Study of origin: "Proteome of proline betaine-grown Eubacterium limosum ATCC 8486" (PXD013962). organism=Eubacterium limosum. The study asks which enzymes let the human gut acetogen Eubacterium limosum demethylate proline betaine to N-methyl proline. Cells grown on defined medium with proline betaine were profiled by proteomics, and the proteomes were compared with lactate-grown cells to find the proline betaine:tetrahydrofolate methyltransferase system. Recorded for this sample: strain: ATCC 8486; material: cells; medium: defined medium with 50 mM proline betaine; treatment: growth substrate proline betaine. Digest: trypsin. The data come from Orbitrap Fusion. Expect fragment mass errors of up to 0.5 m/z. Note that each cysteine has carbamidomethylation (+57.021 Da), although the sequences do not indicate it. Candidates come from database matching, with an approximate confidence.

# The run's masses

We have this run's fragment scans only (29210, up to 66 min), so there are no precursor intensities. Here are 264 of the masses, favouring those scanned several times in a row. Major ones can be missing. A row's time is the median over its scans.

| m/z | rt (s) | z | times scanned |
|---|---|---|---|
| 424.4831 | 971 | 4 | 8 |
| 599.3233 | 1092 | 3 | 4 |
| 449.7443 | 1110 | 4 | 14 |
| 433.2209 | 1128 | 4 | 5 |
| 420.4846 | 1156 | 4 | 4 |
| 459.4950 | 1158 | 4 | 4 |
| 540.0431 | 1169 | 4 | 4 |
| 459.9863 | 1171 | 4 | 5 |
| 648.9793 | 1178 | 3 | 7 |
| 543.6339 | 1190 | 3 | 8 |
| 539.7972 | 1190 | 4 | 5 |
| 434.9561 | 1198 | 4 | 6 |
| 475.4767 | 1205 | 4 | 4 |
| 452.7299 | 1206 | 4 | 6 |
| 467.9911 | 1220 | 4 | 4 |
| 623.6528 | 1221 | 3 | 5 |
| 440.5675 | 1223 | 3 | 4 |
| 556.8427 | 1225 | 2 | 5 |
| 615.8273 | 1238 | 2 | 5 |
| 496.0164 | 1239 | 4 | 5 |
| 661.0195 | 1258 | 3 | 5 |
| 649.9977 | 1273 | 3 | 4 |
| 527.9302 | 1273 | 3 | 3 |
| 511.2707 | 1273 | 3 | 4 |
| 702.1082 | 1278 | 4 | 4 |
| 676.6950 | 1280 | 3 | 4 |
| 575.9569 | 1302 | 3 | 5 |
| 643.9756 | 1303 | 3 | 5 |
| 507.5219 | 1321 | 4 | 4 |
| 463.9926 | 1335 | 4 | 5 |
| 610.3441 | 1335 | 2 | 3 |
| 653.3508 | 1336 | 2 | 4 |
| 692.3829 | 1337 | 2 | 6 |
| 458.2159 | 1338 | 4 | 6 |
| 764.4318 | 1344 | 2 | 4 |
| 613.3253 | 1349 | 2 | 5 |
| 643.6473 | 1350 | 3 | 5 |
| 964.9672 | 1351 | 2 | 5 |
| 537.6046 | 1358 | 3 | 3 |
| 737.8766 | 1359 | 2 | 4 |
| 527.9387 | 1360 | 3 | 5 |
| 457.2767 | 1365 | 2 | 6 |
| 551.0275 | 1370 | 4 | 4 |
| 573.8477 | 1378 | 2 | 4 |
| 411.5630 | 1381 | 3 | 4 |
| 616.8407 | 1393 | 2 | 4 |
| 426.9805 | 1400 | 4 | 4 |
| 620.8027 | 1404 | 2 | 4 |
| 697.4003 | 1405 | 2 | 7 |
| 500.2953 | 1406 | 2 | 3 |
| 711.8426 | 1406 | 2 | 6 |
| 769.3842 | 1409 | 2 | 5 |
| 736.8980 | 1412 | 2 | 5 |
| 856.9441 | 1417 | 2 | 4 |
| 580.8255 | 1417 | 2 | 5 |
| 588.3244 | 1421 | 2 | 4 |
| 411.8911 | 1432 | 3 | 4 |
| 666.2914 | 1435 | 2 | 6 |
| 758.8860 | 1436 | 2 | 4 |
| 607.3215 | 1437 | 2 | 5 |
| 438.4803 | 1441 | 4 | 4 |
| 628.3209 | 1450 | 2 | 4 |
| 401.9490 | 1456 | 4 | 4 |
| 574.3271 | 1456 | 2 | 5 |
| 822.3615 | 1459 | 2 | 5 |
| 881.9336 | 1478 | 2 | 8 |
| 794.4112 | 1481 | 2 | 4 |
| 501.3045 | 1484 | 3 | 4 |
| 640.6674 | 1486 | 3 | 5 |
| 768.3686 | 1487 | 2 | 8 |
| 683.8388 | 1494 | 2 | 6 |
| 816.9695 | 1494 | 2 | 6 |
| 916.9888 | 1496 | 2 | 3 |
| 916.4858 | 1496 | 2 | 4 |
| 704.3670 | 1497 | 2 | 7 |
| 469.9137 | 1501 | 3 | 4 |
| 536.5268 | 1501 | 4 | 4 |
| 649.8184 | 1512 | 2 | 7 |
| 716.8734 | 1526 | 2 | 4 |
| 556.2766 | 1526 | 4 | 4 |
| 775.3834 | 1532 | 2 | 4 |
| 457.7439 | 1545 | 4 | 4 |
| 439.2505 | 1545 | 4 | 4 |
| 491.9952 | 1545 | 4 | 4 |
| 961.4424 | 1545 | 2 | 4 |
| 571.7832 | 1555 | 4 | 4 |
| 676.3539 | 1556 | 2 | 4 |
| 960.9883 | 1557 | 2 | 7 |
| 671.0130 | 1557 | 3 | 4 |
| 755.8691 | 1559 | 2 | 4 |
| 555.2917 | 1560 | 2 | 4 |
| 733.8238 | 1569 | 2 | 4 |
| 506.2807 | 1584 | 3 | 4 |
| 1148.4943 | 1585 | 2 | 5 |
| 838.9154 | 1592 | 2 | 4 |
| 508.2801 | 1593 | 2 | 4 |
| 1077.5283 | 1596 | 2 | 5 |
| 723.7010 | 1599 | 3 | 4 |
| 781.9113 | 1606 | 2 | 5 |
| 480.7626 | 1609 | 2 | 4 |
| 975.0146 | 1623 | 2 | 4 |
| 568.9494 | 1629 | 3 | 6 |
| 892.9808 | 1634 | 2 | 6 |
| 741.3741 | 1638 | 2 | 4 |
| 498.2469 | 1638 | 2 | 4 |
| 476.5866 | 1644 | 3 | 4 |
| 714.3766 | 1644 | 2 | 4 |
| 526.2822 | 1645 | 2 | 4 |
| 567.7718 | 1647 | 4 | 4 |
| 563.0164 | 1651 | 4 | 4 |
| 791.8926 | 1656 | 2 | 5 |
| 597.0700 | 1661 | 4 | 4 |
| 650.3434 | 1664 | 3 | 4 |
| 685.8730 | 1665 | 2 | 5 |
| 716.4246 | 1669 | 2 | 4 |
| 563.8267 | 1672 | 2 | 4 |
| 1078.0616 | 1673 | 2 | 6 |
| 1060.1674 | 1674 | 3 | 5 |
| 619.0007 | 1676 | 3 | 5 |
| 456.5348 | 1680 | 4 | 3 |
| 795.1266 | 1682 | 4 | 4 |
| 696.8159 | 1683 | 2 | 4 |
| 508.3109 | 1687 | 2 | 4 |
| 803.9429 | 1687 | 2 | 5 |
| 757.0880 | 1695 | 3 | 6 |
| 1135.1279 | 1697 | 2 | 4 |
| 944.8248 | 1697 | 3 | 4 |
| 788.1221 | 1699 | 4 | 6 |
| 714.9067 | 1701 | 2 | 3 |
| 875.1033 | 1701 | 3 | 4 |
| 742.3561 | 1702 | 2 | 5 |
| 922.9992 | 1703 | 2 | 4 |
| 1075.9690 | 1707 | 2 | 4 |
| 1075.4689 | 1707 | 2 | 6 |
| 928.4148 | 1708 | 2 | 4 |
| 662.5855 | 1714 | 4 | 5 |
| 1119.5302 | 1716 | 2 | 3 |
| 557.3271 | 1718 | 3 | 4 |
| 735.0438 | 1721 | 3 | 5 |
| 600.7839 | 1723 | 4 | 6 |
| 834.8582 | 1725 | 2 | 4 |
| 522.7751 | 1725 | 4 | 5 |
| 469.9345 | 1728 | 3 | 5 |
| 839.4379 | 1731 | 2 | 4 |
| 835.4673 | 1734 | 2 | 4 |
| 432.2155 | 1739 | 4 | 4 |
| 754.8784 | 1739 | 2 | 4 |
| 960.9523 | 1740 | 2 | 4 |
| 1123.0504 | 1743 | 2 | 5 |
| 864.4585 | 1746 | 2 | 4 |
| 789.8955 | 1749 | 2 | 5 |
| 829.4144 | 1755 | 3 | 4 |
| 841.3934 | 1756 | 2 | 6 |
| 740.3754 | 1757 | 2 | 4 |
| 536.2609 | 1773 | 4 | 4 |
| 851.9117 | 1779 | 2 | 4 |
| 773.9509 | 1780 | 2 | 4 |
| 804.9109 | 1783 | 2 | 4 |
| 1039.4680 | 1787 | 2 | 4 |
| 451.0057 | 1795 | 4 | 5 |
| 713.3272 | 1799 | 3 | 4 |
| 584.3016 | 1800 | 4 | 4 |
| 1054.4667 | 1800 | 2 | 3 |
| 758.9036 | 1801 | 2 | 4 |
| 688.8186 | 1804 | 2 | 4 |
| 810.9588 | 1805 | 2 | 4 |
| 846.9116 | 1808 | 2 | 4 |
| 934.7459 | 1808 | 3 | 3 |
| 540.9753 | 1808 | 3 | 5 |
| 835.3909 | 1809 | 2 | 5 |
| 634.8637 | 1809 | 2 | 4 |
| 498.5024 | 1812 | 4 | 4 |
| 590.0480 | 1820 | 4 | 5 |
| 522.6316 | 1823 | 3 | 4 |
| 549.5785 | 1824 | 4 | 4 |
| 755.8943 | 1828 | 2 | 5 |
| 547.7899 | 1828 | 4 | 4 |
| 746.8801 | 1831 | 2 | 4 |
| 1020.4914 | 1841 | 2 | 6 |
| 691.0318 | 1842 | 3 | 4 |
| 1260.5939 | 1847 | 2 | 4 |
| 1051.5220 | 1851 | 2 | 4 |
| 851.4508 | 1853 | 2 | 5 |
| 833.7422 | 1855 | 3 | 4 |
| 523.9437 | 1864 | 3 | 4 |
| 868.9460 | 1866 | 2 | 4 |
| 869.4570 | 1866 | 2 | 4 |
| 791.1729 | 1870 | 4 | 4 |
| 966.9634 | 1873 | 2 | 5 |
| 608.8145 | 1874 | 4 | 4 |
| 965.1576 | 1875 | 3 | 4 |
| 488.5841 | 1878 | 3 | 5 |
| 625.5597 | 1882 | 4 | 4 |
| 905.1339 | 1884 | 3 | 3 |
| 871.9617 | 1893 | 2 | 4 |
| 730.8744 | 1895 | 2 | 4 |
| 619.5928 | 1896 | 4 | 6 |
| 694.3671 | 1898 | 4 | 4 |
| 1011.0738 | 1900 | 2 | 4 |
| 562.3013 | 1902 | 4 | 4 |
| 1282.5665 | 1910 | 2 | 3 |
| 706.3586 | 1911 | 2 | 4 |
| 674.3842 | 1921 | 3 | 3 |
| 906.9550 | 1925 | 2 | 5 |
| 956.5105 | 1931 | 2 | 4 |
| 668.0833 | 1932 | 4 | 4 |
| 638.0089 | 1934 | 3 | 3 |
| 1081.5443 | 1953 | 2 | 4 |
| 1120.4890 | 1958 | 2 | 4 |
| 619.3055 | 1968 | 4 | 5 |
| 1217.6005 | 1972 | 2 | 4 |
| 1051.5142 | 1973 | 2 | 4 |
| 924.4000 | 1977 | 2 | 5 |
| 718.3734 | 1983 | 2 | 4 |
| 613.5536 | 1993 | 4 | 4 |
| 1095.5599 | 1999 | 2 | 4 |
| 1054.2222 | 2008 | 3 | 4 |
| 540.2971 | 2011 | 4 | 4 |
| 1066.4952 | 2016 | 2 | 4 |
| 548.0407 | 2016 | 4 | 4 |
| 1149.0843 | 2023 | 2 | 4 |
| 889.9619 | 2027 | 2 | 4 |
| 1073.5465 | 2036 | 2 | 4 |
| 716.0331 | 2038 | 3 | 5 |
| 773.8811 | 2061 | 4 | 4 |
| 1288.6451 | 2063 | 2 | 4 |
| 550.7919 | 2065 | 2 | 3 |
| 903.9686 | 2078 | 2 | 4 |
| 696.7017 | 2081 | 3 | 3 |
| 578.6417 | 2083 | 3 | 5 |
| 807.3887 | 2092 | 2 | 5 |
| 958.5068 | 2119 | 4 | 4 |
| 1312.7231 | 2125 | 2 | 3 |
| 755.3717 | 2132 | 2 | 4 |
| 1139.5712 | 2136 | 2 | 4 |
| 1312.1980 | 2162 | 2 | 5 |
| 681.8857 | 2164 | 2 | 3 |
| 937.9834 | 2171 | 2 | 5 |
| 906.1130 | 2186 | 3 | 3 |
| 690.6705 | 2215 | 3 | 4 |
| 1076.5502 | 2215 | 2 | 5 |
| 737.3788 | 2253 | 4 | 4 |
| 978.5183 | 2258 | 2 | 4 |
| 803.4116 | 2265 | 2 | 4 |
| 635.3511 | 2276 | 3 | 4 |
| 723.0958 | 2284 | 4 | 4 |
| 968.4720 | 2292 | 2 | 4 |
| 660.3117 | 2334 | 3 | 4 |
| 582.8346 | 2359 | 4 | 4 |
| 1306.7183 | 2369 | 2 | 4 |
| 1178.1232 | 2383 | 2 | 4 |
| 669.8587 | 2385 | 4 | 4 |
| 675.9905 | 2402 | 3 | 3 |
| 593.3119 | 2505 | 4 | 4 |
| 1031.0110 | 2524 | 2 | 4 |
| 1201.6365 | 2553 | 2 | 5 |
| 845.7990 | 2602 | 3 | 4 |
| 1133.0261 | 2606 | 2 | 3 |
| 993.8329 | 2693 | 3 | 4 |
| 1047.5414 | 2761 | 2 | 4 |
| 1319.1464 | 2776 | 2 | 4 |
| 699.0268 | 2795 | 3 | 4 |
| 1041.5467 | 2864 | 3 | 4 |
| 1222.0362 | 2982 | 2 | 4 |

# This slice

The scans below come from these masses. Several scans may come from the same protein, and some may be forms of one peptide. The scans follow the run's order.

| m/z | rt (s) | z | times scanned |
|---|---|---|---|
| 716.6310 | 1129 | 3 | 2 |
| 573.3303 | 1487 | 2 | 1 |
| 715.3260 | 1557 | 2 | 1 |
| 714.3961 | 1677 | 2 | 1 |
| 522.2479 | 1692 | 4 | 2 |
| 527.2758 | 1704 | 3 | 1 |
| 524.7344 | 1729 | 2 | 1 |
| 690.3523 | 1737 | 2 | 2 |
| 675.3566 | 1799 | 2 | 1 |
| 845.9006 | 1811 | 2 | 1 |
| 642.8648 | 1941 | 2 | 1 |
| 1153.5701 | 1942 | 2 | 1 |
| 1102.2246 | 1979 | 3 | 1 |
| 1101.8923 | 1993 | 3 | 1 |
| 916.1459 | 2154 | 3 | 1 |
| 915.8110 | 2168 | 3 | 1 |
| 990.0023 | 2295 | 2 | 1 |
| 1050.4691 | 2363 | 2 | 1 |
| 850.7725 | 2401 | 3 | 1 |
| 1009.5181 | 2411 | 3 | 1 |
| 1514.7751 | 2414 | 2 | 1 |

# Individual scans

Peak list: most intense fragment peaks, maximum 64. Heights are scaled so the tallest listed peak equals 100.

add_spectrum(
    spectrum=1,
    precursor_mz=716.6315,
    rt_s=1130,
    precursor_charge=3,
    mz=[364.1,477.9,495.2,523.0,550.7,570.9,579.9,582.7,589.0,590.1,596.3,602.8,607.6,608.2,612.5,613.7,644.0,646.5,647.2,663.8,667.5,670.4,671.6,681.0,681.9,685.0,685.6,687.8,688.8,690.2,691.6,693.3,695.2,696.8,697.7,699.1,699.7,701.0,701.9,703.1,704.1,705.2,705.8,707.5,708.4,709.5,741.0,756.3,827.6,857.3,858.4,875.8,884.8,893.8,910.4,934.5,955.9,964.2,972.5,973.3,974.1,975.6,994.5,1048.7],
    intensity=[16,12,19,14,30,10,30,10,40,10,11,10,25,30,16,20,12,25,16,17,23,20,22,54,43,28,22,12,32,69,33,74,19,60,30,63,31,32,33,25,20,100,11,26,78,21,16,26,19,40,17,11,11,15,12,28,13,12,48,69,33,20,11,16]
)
Fragment assignments: 364.1 (y3+); 495.2 (y4+); 550.7 (y9++); 589.0 (b10++); 596.3 (y5+); 646.5 (b11++); 696.8 (b12++); 708.4 (b6+); 709.5 (b6+ isotope); 756.3 (y6+); 827.6 (b14++); 857.3 (y7+); 858.4 (y7+ isotope); 934.5 (b8+); 972.5 (y8+); 973.3 (b16++); 1048.7 (b9+)
Peptide candidates:
1) YRAESTPENQDTCTMCGK (0.99)

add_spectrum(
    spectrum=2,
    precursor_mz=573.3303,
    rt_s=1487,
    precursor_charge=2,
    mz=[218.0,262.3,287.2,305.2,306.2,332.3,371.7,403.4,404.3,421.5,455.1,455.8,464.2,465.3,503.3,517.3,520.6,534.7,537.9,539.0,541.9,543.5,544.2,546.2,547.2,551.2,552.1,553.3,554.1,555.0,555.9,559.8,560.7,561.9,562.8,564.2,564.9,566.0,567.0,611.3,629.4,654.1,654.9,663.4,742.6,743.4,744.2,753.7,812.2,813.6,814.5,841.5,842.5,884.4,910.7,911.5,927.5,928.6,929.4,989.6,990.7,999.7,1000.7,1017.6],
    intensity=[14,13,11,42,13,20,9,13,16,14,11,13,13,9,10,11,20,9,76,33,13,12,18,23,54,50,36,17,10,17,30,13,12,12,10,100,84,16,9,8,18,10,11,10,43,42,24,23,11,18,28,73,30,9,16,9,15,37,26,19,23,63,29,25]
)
Fragment assignments: 287.2 (y3-H2O+); 305.2 (y3+); 404.3 (y4+); 517.3 (y5+); 564.2 (prec-H2O++); 629.4 (b5+); 742.6 (b6+); 813.6 (a7+); 841.5 (b7+); 842.5 (b7+ isotope); 928.6 (b8+); 929.4 (b8+ isotope); 989.6 (y9+); 999.7 (b9+); 1000.7 (b9+ isotope)
Peptide candidates:
1) RPMMLLVSAK (0.85)
2) none of these (0.15)

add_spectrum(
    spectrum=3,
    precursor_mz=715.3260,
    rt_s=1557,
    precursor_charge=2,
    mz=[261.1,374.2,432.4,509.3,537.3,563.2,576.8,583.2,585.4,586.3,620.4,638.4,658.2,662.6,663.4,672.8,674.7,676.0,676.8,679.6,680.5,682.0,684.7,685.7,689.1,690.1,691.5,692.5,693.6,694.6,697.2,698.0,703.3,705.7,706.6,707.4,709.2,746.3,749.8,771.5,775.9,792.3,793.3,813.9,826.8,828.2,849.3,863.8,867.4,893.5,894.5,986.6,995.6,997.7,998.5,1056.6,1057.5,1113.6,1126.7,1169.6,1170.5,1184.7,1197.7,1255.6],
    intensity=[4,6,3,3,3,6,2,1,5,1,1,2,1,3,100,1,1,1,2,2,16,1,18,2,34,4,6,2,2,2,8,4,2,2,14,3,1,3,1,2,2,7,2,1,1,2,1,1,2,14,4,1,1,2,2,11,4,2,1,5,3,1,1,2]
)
Fragment assignments: 261.1 (b2+); 374.2 (b3+); 432.4 (y4+); 509.3 (a4+); 537.3 (b4+); 563.2 (y5+); 585.4 (y10++); 691.5 (y6+); 692.5 (y6+ isotope); 706.6 (prec-H2O++); 792.3 (y7+); 793.3 (y7+ isotope); 893.5 (y8+); 894.5 (y8+ isotope); 1056.6 (y9+); 1057.5 (y9+ isotope); 1169.6 (y10+); 1170.5 (y10+ isotope)
Peptide candidates:
1) MELYTTQMDAAR (0.99)

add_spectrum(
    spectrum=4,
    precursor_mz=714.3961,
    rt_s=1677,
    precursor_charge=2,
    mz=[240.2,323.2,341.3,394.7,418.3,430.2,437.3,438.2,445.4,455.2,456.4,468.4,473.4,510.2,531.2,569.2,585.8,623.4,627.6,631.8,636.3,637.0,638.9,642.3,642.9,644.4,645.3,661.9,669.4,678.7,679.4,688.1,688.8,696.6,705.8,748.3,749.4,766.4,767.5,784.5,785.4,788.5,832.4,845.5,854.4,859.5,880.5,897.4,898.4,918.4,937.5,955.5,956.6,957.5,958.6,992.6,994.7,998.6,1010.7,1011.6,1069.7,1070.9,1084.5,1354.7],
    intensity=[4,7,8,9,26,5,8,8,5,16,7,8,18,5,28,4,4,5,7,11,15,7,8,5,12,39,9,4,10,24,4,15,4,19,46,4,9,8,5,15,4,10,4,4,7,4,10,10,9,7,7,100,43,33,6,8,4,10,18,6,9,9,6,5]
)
Fragment assignments: 240.2 (b3-H2O+); 341.3 (b4-H2O+); 418.3 (y3+); 445.4 (a5+); 455.2 (b5-H2O+); 473.4 (b5+); 531.2 (y4+); 585.8 (y10++); 636.3 (y11++); 644.4 (y5+); 645.3 (y5+ isotope); 705.8 (prec-H2O++); 766.4 (b8-H2O+); 784.5 (b8+); 785.4 (b8+ isotope); 880.5 (b9-NH3+); 897.4 (b9+); 937.5 (y8-H2O+); 955.5 (y8+); 956.6 (y8+ isotope); 992.6 (b10-H2O+); 1010.7 (b10+); 1011.6 (b10+ isotope); 1069.7 (y9+)
Peptide candidates:
1) GVTTNPTILLNER (0.99)

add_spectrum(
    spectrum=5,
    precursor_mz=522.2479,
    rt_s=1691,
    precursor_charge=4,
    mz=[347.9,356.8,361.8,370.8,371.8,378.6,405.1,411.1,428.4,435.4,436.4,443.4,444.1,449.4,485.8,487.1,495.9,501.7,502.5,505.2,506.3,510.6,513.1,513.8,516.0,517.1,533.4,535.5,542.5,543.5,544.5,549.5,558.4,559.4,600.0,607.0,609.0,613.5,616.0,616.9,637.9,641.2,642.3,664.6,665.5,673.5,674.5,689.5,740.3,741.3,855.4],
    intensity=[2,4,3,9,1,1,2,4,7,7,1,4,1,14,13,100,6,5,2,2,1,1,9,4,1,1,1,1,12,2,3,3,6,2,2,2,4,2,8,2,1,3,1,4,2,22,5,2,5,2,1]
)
Fragment assignments: 370.8 (b7++); 449.4 (y11+++); 485.8 (y8++); 542.5 (y9++); 558.4 (b10++); 609.0 (b11++); 616.0 (y10++); 641.2 (b6+); 642.3 (b6+ isotope); 673.5 (y11++); 740.3 (b7+); 741.3 (b7+ isotope)
Peptide candidates:
1) MHAEDGVDFLTLHCGINR selected as M+1 (0.99)

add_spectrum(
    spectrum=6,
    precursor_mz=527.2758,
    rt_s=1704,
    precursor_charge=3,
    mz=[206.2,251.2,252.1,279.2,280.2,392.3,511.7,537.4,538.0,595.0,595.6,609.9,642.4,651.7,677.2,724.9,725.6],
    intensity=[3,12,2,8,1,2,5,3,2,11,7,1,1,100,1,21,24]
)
Fragment assignments: 251.2 (a2+); 279.2 (b2+); 392.3 (b3+); 537.4 (y9++); 595.0 (y10++); 651.7 (y11++); 724.9 (y12++)
Peptide candidates:
1) MFLDTANIEEIRK (0.90)

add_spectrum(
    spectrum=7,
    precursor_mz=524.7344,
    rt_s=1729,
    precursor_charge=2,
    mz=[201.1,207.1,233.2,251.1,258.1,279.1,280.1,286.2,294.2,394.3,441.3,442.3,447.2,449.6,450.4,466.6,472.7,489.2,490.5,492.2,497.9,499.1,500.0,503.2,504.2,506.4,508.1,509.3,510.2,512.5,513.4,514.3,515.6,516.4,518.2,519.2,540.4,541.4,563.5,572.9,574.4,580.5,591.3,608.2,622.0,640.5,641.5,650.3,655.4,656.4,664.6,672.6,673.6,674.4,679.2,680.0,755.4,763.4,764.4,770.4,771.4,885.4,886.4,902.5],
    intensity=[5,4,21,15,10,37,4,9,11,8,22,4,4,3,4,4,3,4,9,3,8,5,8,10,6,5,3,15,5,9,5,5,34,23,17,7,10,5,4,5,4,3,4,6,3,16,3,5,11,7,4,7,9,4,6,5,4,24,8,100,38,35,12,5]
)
Fragment assignments: 251.1 (a2+); 279.1 (b2+); 294.2 (y2+); 394.3 (b3+); 441.3 (y3+); 442.3 (y3+ isotope); 509.3 (b4+); 510.2 (b4+ isotope); 515.6 (prec-H2O++); 540.4 (y4+); 541.4 (y4+ isotope); 608.2 (b5+); 655.4 (y5+); 755.4 (b6+); 770.4 (y6+); 771.4 (y6+ isotope); 885.4 (y7+); 886.4 (y7+ isotope); 902.5 (b7+)
Peptide candidates:
1) YDDDVFFK (0.99)

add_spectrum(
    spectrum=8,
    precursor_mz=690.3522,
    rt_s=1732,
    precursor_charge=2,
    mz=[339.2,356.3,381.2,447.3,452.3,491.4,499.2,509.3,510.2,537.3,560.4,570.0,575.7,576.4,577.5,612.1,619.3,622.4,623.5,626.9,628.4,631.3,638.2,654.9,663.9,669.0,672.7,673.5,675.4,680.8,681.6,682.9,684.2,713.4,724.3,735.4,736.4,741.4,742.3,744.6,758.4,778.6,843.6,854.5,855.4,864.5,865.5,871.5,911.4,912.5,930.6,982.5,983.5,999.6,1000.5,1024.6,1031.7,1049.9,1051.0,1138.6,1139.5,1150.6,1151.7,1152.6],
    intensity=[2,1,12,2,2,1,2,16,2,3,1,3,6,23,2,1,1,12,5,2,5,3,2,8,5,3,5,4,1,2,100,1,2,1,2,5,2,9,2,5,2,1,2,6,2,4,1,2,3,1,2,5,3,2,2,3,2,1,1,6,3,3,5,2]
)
Fragment assignments: 381.2 (y3+); 499.2 (b4-NH3+); 509.3 (y5+); 510.2 (y5+ isotope); 570.0 (y10++); 622.4 (y6+); 623.5 (y6+ isotope); 628.4 (b5-NH3+); 681.6 (prec-H2O++); 735.4 (y7+); 736.4 (y7+ isotope); 741.4 (b6-NH3+); 742.3 (b6-NH3+ isotope); 854.5 (b7-NH3+); 855.4 (b7-NH3+ isotope); 864.5 (y8+); 865.5 (y8+ isotope); 871.5 (b7+); 911.4 (b8-NH3+); 912.5 (b8-NH3+ isotope); 982.5 (b9-NH3+); 983.5 (b9-NH3+ isotope); 1024.6 (y9+); 1138.6 (y10+); 1139.5 (y10+ isotope)
Peptide candidates:
1) QLNCEILGASFK (0.99)

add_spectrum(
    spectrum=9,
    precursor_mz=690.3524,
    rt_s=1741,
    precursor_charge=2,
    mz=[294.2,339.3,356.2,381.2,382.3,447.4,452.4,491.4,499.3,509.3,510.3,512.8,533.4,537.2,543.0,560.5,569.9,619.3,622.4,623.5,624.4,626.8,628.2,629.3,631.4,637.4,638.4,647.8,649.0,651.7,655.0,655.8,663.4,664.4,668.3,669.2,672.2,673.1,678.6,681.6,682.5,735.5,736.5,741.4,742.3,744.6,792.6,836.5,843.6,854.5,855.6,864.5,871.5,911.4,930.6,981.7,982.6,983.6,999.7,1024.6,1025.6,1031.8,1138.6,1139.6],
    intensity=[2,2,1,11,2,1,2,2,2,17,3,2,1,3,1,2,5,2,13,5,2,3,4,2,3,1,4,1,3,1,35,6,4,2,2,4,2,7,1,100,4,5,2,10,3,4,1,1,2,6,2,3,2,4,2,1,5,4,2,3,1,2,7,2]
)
The same precursor as scan 8 and at about the same time. Shared peaks include scan 8's y3+, y5+, y6+, y7+, y8+, y9+, y10+ and y10++.
Fragment assignments: 381.2 (y3+); 382.3 (y3+ isotope); 509.3 (y5+); 510.3 (y5+ isotope); 569.9 (y10++); 622.4 (y6+); 623.5 (y6+ isotope); 628.2 (b5-NH3+); 629.3 (b5-NH3+ isotope); 681.6 (prec-H2O++); 735.5 (y7+); 736.5 (y7+ isotope); 741.4 (b6-NH3+); 742.3 (b6-NH3+ isotope); 854.5 (b7-NH3+); 855.6 (b7-NH3+ isotope); 864.5 (y8+); 911.4 (b8-NH3+); 982.6 (b9-NH3+); 983.6 (b9-NH3+ isotope); 999.7 (b9+); 1024.6 (y9+); 1025.6 (y9+ isotope); 1138.6 (y10+); 1139.6 (y10+ isotope)
Peptide candidates:
1) QLNCEILGASFK (0.99)

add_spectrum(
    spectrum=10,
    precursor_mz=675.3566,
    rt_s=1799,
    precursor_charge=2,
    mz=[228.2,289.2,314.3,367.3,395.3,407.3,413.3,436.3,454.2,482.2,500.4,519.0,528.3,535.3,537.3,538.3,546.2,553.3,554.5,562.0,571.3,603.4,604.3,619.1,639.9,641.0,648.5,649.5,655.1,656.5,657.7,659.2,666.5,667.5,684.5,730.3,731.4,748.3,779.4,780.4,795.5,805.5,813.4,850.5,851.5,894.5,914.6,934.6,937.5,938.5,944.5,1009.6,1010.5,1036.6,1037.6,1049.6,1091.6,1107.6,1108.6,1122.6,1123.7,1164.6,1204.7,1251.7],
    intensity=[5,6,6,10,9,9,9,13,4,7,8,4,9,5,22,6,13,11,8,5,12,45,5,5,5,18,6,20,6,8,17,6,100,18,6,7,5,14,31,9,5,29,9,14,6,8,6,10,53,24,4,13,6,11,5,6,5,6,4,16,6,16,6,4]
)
Fragment assignments: 289.2 (y2+); 314.3 (b3+); 395.3 (b4-H2O+); 413.3 (b4+); 436.3 (y3+); 482.2 (b5-H2O+); 500.4 (b5+); 519.0 (y9++); 537.3 (y4+); 538.3 (y4+ isotope); 553.3 (b6-H2O+); 571.3 (b6+); 656.5 (a7+); 666.5 (prec-H2O++); 684.5 (b7+); 779.4 (y6+); 780.4 (y6+ isotope); 795.5 (b8-H2O+); 813.4 (b8+); 850.5 (y7+); 851.5 (y7+ isotope); 914.6 (b9+); 937.5 (y8+); 938.5 (y8+ isotope); 1036.6 (y9+); 1037.6 (y9+ isotope); 1107.6 (y10+); 1108.6 (y10+ isotope)
Peptide candidates:
1) ELAVSAIETFNR (0.99)

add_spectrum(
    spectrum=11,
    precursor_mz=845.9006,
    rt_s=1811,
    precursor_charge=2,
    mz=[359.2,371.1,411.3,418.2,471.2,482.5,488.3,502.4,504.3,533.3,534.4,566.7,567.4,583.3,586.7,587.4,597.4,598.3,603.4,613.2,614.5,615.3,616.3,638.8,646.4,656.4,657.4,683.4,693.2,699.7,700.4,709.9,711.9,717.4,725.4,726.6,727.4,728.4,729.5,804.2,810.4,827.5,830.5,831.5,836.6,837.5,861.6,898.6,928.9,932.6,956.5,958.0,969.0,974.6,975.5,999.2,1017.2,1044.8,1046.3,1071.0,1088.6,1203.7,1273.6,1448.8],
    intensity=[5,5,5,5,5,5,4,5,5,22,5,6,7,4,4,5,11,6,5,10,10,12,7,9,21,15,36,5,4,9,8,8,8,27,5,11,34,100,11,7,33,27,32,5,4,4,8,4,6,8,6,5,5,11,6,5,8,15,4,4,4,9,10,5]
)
Fragment assignments: 418.2 (y4+); 533.3 (y5+); 534.4 (y5+ isotope); 587.4 (y11++); 646.4 (y6+); 700.4 (y7-NH3+); 717.4 (y7+); 830.5 (y8+); 831.5 (y8+ isotope); 861.6 (b7+); 956.5 (b8-H2O+); 974.6 (b8+); 975.5 (b8+ isotope); 1044.8 (y10+); 1273.6 (b11+); 1448.8 (y13+)
Peptide candidates:
1) LEDCETILALDGEGR (0.99)

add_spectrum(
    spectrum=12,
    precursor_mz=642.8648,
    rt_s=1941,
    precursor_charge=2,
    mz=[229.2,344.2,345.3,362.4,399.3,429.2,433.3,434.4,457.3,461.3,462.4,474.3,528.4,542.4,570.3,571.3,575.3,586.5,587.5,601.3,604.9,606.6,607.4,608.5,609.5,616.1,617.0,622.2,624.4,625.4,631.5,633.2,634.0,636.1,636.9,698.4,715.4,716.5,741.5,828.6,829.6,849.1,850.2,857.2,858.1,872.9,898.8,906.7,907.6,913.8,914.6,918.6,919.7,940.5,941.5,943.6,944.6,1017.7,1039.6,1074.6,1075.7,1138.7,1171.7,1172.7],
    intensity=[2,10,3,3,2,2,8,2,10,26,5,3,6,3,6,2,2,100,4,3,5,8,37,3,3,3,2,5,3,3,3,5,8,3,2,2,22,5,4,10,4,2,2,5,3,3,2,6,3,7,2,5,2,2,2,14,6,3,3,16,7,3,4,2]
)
Fragment assignments: 229.2 (y2-NH3+); 345.3 (y3+); 429.2 (a4+); 457.3 (b4+ or y4-NH3+); 474.3 (y4+); 570.3 (b5+); 571.3 (b5+ isotope); 586.5 (y11++); 715.4 (y7+); 716.5 (y7+ isotope); 828.6 (y8+); 829.6 (y8+ isotope); 940.5 (b9+); 943.6 (y9+); 944.6 (y9+ isotope); 1039.6 (b10+); 1074.6 (y10+); 1075.7 (y10+ isotope); 1138.7 (b11+); 1171.7 (y11+); 1172.7 (y11+ isotope)
Peptide candidates:
1) IPMDIAGLEVVK (0.99)

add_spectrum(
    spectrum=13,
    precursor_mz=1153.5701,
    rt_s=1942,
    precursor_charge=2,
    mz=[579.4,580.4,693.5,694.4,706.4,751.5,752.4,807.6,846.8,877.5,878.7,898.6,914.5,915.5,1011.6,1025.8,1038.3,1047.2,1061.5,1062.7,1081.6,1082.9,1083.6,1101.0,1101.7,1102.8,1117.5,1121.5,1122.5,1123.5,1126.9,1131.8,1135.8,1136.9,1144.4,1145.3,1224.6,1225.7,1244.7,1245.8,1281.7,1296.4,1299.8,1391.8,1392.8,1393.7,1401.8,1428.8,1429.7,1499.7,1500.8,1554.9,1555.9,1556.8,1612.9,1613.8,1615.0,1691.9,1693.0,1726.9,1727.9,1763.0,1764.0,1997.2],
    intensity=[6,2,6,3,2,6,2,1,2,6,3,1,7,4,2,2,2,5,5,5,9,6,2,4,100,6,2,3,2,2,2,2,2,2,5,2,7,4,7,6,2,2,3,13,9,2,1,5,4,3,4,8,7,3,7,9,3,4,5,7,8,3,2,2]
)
Fragment assignments: none
Peptide candidates: unknown

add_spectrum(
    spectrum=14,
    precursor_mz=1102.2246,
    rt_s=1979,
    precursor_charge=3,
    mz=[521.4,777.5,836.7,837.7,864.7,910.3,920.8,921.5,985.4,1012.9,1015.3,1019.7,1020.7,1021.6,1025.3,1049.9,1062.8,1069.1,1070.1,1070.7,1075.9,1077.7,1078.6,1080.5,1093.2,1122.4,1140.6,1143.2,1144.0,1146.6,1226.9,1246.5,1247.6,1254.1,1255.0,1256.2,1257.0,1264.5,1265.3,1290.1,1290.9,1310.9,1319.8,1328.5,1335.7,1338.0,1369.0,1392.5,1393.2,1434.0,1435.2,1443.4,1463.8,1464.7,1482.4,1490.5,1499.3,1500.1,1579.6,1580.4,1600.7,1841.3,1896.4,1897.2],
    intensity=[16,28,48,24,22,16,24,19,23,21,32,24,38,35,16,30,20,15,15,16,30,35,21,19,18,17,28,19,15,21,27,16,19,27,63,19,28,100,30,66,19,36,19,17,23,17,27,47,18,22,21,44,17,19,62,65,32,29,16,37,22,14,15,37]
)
Fragment assignments: 521.4 (y4+); 777.5 (y6+); 910.3 (y15++); 921.5 (b17++); 985.4 (b18++); 1015.3 (y17++); 1019.7 (y8+); 1069.1 (b20-H2O++); 1140.6 (y19-H2O++); 1226.9 (y21++); 1247.6 (y10-NH3+ or a12+); 1255.0 (y22++); 1264.5 (y10+); 1319.8 (y23++ or b24-H2O++); 1328.5 (b24++); 1335.7 (y11+); 1369.0 (y24++); 1392.5 (b25++); 1443.4 (b26++); 1463.8 (y12+); 1482.4 (y26++); 1600.7 (b15+)
Peptide candidates:
1) NVQIIVEGPGHMPLN(deam)QIQANMEIQQTICK (0.65)
2) NVQIIVEGPGHMPLNQ(deam)IQANMEIQQTICK (0.10)
3) NVQIIVEGPGHMPLNQIQ(deam)ANMEIQQTICK (0.05)
4) none of these (0.20)

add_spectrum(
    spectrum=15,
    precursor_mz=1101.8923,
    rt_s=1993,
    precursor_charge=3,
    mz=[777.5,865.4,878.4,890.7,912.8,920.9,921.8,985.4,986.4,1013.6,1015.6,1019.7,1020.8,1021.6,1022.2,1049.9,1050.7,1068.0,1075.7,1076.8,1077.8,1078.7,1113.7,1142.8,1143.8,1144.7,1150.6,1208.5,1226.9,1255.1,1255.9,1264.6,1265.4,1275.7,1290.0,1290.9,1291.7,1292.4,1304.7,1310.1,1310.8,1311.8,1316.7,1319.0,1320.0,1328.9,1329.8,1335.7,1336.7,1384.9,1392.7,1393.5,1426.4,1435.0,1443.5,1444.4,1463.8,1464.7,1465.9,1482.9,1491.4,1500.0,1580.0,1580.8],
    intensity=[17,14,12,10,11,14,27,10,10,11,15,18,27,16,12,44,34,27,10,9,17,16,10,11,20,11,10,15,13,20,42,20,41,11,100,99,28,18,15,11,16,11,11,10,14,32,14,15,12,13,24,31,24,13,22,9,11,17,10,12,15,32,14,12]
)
Fragment assignments: 777.5 (y6+); 890.7 (y7+); 985.4 (b18++); 1019.7 (y8+); 1020.8 (b19++); 1077.8 (b20++); 1150.6 (y9+); 1264.6 (y10+ or b23++); 1275.7 (b12+); 1335.7 (y11+); 1336.7 (y11+ isotope); 1463.8 (y12+)
Peptide candidates:
1) NVQIIVEGPGHMPLNQIQANMEIQQTICK (0.90)

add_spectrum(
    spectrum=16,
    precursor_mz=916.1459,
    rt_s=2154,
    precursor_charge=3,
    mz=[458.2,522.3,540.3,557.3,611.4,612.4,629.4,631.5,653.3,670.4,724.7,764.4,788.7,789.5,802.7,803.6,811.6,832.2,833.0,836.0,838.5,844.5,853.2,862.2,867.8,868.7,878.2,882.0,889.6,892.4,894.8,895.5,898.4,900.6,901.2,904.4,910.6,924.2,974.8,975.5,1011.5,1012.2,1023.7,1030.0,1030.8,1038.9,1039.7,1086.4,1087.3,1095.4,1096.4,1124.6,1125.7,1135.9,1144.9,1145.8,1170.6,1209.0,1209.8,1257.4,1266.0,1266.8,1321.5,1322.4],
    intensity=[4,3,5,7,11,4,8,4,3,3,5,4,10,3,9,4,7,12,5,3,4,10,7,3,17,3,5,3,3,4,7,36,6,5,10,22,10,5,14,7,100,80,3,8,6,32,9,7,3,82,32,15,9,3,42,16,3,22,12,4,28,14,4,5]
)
Fragment assignments: 458.2 (b4+); 540.3 (b5-NH3+); 557.3 (b5+); 653.3 (b6-NH3+); 670.4 (b6+); 788.7 (y14++); 811.6 (b16++); 832.2 (y15++); 844.5 (y23+++); 867.8 (y16++); 910.6 (y7+); 924.2 (y17++); 974.8 (y18++); 1023.7 (y8+); 1038.9 (y19++); 1095.4 (y20++); 1124.6 (y9+); 1125.7 (y9+ isotope); 1144.9 (y21++); 1170.6 (b11+); 1209.0 (y22++); 1266.0 (y23++)
Peptide candidates:
1) NTNQVIQTLASGAHSVTIPYNIFEK selected as M+1 (0.98)

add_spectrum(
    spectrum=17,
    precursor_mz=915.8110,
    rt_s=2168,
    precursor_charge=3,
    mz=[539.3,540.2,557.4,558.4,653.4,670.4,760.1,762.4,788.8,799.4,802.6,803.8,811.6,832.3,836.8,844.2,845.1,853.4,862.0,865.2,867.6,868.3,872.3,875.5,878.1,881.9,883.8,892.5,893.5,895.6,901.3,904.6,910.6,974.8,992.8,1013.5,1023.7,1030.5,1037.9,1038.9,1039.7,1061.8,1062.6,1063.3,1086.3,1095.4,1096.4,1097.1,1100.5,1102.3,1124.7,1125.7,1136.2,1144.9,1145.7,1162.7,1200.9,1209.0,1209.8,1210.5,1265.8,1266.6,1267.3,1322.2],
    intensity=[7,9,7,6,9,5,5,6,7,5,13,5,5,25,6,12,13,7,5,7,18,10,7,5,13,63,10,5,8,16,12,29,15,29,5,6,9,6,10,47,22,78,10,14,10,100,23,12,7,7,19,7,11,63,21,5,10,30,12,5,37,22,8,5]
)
Fragment assignments: 539.3 (b5-H2O+); 540.2 (b5-NH3+); 557.4 (b5+); 653.4 (b6-NH3+); 670.4 (b6+); 760.1 (y13++); 802.6 (b16-H2O++); 811.6 (b16++); 832.3 (y15++); 862.0 (b17++); 867.6 (y16++); 878.1 (y24+++); 892.5 (y7-H2O+); 893.5 (y7-NH3+); 910.6 (y7+); 974.8 (y18++); 1023.7 (y8+); 1038.9 (y19++); 1086.3 (y20-H2O++); 1095.4 (y20++); 1124.7 (y9+); 1125.7 (y9+ isotope); 1144.9 (y21++); 1209.0 (y22++); 1265.8 (y23++)
Peptide candidates:
1) NTNQVIQTLASGAHSVTIPYNIFEK (0.99)

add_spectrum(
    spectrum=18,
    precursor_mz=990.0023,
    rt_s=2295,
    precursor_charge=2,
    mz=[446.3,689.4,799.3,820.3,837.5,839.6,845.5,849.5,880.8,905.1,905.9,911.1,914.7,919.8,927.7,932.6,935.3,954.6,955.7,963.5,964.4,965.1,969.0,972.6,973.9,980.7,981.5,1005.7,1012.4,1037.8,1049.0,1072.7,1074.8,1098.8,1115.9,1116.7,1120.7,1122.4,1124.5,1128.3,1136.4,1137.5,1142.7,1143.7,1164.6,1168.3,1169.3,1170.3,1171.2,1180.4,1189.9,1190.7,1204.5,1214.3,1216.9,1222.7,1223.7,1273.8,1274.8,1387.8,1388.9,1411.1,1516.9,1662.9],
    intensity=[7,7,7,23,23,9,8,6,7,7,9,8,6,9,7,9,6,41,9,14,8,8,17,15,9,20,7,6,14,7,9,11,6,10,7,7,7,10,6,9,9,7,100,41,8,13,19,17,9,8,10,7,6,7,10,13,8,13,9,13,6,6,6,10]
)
Fragment assignments: 446.3 (b4-NH3+); 689.4 (b6-NH3+); 820.3 (b7-NH3+); 837.5 (b7+); 845.5 (y8+); 905.1 (y16++); 932.6 (y9+); 1142.7 (y11+); 1143.7 (y11+ isotope); 1273.8 (y12+); 1274.8 (y12+ isotope); 1387.8 (y13+); 1388.9 (y13+ isotope); 1516.9 (y14+); 1662.9 (b15+)
Peptide candidates:
1) VAEYENMPLSNLMGLVAK (0.90)

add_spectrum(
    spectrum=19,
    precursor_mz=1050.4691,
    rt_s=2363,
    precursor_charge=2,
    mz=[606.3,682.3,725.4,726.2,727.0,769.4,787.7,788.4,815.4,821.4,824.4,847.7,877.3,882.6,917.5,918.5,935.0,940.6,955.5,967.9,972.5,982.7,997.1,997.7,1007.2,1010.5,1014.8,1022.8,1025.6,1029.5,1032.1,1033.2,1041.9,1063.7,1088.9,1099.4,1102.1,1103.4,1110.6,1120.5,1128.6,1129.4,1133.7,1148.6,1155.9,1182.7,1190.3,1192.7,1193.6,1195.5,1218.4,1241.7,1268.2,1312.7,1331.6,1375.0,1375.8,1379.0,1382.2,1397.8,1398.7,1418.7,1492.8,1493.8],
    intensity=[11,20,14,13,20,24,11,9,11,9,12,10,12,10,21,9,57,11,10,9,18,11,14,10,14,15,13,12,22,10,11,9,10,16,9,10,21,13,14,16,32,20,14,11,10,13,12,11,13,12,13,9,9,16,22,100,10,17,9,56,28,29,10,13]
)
Fragment assignments: 682.3 (y6+); 769.4 (y7+); 788.4 (b8+); 955.5 (b10-NH3+); 972.5 (b10+); 1110.6 (y10-H2O+); 1128.6 (y10+); 1129.4 (y10+ isotope); 1241.7 (y11+); 1312.7 (y12+); 1331.6 (b13+); 1418.7 (b14+)
Peptide candidates:
1) NAVDMGAEAIMDLSSFGDTR (0.90)

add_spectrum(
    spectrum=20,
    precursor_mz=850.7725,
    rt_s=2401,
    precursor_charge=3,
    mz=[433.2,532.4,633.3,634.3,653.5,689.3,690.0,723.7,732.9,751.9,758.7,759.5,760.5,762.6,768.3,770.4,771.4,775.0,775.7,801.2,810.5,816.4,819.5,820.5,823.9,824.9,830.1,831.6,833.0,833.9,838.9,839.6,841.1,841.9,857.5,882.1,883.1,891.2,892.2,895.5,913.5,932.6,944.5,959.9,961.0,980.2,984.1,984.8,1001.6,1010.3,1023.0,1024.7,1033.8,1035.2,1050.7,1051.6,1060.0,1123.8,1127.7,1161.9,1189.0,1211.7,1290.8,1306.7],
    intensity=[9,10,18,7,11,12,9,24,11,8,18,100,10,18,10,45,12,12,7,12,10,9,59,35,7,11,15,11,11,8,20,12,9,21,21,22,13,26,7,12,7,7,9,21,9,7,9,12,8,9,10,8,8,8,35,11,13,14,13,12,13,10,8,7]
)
Fragment assignments: 433.2 (y3+); 532.4 (y4+); 633.3 (y5+); 634.3 (y5+ isotope); 759.5 (b13++); 762.6 (y6+); 770.4 (b7+); 771.4 (b7+ isotope); 819.5 (y7+); 820.5 (y7+ isotope); 839.6 (a8+); 857.5 (b15-H2O++); 891.2 (y15++); 932.6 (y8+); 1010.3 (b18++); 1033.8 (y18++); 1050.7 (b19-H2O++); 1060.0 (b19++); 1127.7 (b10+); 1189.0 (b21++); 1290.8 (b11+)
Peptide candidates:
1) EILEEGVPFIYVQTIGETVEER (0.99)

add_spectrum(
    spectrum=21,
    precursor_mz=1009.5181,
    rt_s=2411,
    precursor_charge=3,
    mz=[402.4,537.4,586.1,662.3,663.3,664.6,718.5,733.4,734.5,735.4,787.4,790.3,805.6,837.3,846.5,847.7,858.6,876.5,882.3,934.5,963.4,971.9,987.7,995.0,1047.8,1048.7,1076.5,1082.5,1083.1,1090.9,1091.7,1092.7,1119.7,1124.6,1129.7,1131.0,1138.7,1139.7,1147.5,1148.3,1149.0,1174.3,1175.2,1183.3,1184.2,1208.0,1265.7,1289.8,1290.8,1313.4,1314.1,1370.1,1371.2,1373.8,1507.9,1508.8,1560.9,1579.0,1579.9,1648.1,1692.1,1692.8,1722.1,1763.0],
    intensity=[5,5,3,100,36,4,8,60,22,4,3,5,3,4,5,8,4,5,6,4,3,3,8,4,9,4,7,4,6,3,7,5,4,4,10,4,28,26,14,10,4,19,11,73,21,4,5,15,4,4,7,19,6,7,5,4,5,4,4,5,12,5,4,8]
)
Fragment assignments: 402.4 (y3+); 537.4 (b6-H2O+); 662.3 (y5+); 663.3 (y5+ isotope); 718.5 (b7+); 733.4 (y6+); 734.5 (y6+ isotope); 805.6 (b8+); 858.6 (b9-H2O+); 876.5 (b9+); 882.3 (b18++); 1047.8 (b21++ or y9+); 1119.7 (b11+); 1138.7 (b23-H2O++); 1147.5 (b23++); 1174.3 (b24-H2O++); 1183.3 (b24++); 1289.8 (b13+); 1290.8 (b13+ isotope); 1370.1 (b27++); 1507.9 (b15+); 1508.8 (b15+ isotope); 1560.9 (b16-H2O+); 1579.0 (b16+); 1579.9 (b16+ isotope); 1692.1 (b17+); 1763.0 (b18+)
Peptide candidates:
1) ILGTAVYSADQGIFAALAGCNSIAPYINR (0.99)

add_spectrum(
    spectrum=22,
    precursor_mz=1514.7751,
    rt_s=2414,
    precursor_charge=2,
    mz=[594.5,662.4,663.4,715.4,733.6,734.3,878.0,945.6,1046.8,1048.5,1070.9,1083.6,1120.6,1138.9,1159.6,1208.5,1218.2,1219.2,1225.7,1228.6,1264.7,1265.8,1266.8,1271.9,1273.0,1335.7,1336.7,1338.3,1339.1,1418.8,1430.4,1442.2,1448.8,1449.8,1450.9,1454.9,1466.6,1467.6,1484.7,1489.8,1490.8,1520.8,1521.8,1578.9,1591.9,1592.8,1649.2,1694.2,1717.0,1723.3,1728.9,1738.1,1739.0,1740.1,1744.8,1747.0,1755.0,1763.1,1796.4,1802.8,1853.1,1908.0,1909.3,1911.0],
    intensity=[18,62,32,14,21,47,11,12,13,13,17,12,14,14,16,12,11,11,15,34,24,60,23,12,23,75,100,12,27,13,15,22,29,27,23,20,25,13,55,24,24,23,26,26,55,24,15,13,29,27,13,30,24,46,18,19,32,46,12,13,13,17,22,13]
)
Fragment assignments: 662.4 (y5+); 663.4 (y5+ isotope); 715.4 (y6-H2O+); 733.6 (y6+); 1048.5 (y9+); 1159.6 (b12-NH3+); 1208.5 (y10+); 1265.8 (y11+); 1266.8 (y11+ isotope); 1271.9 (b13-H2O+); 1336.7 (y12+); 1418.8 (b14-H2O+); 1489.8 (b15-H2O+); 1490.8 (b15-NH3+); 1520.8 (y14+); 1521.8 (y14+ isotope); 1578.9 (b16+); 1591.9 (y15+); 1592.8 (y15+ isotope); 1763.1 (b18+)
Peptide candidates:
1) ILGTAVYSADQGIFAALAGCN(deam)SIAPYINR selected as M+1 (0.55)
2) ILGTAVYSADQGIFAALAGCNSIAPYIN(deam)R selected as M+1 (0.35)

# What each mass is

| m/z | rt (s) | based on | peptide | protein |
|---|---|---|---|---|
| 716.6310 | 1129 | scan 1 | YRAESTPENQDTCTMCGK | thiC |
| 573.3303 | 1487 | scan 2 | RPMMLLVSAK | bioC |
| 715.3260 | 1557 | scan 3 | MELYTTQMDAAR | thiC |
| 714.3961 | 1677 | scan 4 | GVTTNPTILLNER | Transaldolase (A0AAC9QSS6) |
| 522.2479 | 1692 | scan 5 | MHAEDGVDFLTLHCGINR selected as M+1 | thiC |
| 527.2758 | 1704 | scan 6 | MFLDTANIEEIRK | Transaldolase (A0AAC9QSS6) |
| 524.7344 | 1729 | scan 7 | YDDDVFFK | bioC |
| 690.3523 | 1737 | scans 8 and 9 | QLNCEILGASFK | Transaldolase (A0AAC9QSS6) |
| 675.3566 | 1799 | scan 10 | ELAVSAIETFNR | Transaldolase (A0AAC9QSS6) |
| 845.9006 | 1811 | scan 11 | LEDCETILALDGEGR | Transaldolase (A0AAC9QSS6) |
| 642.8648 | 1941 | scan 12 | IPMDIAGLEVVK | Transaldolase (A0AAC9QSS6) |
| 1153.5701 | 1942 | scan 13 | not assigned | - |
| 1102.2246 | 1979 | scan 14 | NVQIIVEGPGHMPLN(deam)QIQANMEIQQTICK (uncertain) | thiC, if the peptide is right |
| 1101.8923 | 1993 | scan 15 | NVQIIVEGPGHMPLNQIQANMEIQQTICK | thiC |
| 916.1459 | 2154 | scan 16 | NTNQVIQTLASGAHSVTIPYNIFEK selected as M+1 | Transaldolase (A0AAC9QSS6) |
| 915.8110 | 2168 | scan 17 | NTNQVIQTLASGAHSVTIPYNIFEK | Transaldolase (A0AAC9QSS6) |
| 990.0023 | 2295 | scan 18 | VAEYENMPLSNLMGLVAK | thiC |
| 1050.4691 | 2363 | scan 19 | NAVDMGAEAIMDLSSFGDTR | thiC |
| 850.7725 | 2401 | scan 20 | EILEEGVPFIYVQTIGETVEER | Transaldolase (A0AAC9QSS6) |
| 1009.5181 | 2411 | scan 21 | ILGTAVYSADQGIFAALAGCNSIAPYINR | Transaldolase (A0AAC9QSS6) |
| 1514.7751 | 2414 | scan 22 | ILGTAVYSADQGIFAALAGCN(deam)SIAPYINR selected as M+1 (uncertain) | Transaldolase (A0AAC9QSS6) |

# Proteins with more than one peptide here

- Scans 1, 3, 5, 15, 18 and 19: 6 peptides of Phosphomethylpyrimidine synthase (thiC, A0AAC9QU88). These scans cover residues 1-12, 23-40, 89-108, 152-169, 260-288 and 398-415 of its 444 residues. Scan 14 may belong here too.
- Scans 2 and 7: 2 peptides of Malonyl-[acyl-carrier protein] O-methyltransferase (bioC, A0A6N3GRD9). These scans cover residues 6-13 and 232-241 of its 248 residues.
- Scans 4, 6, 8, 9, 10, 11, 12, 16, 17, 20, 21 and 22: 9 peptides of Transaldolase (B2M23_05685, A0AAC9QSS6). These scans cover residues 1-13, 22-34, 43-79, 84-95, 106-134, 157-193 and 198-209 of its 218 residues.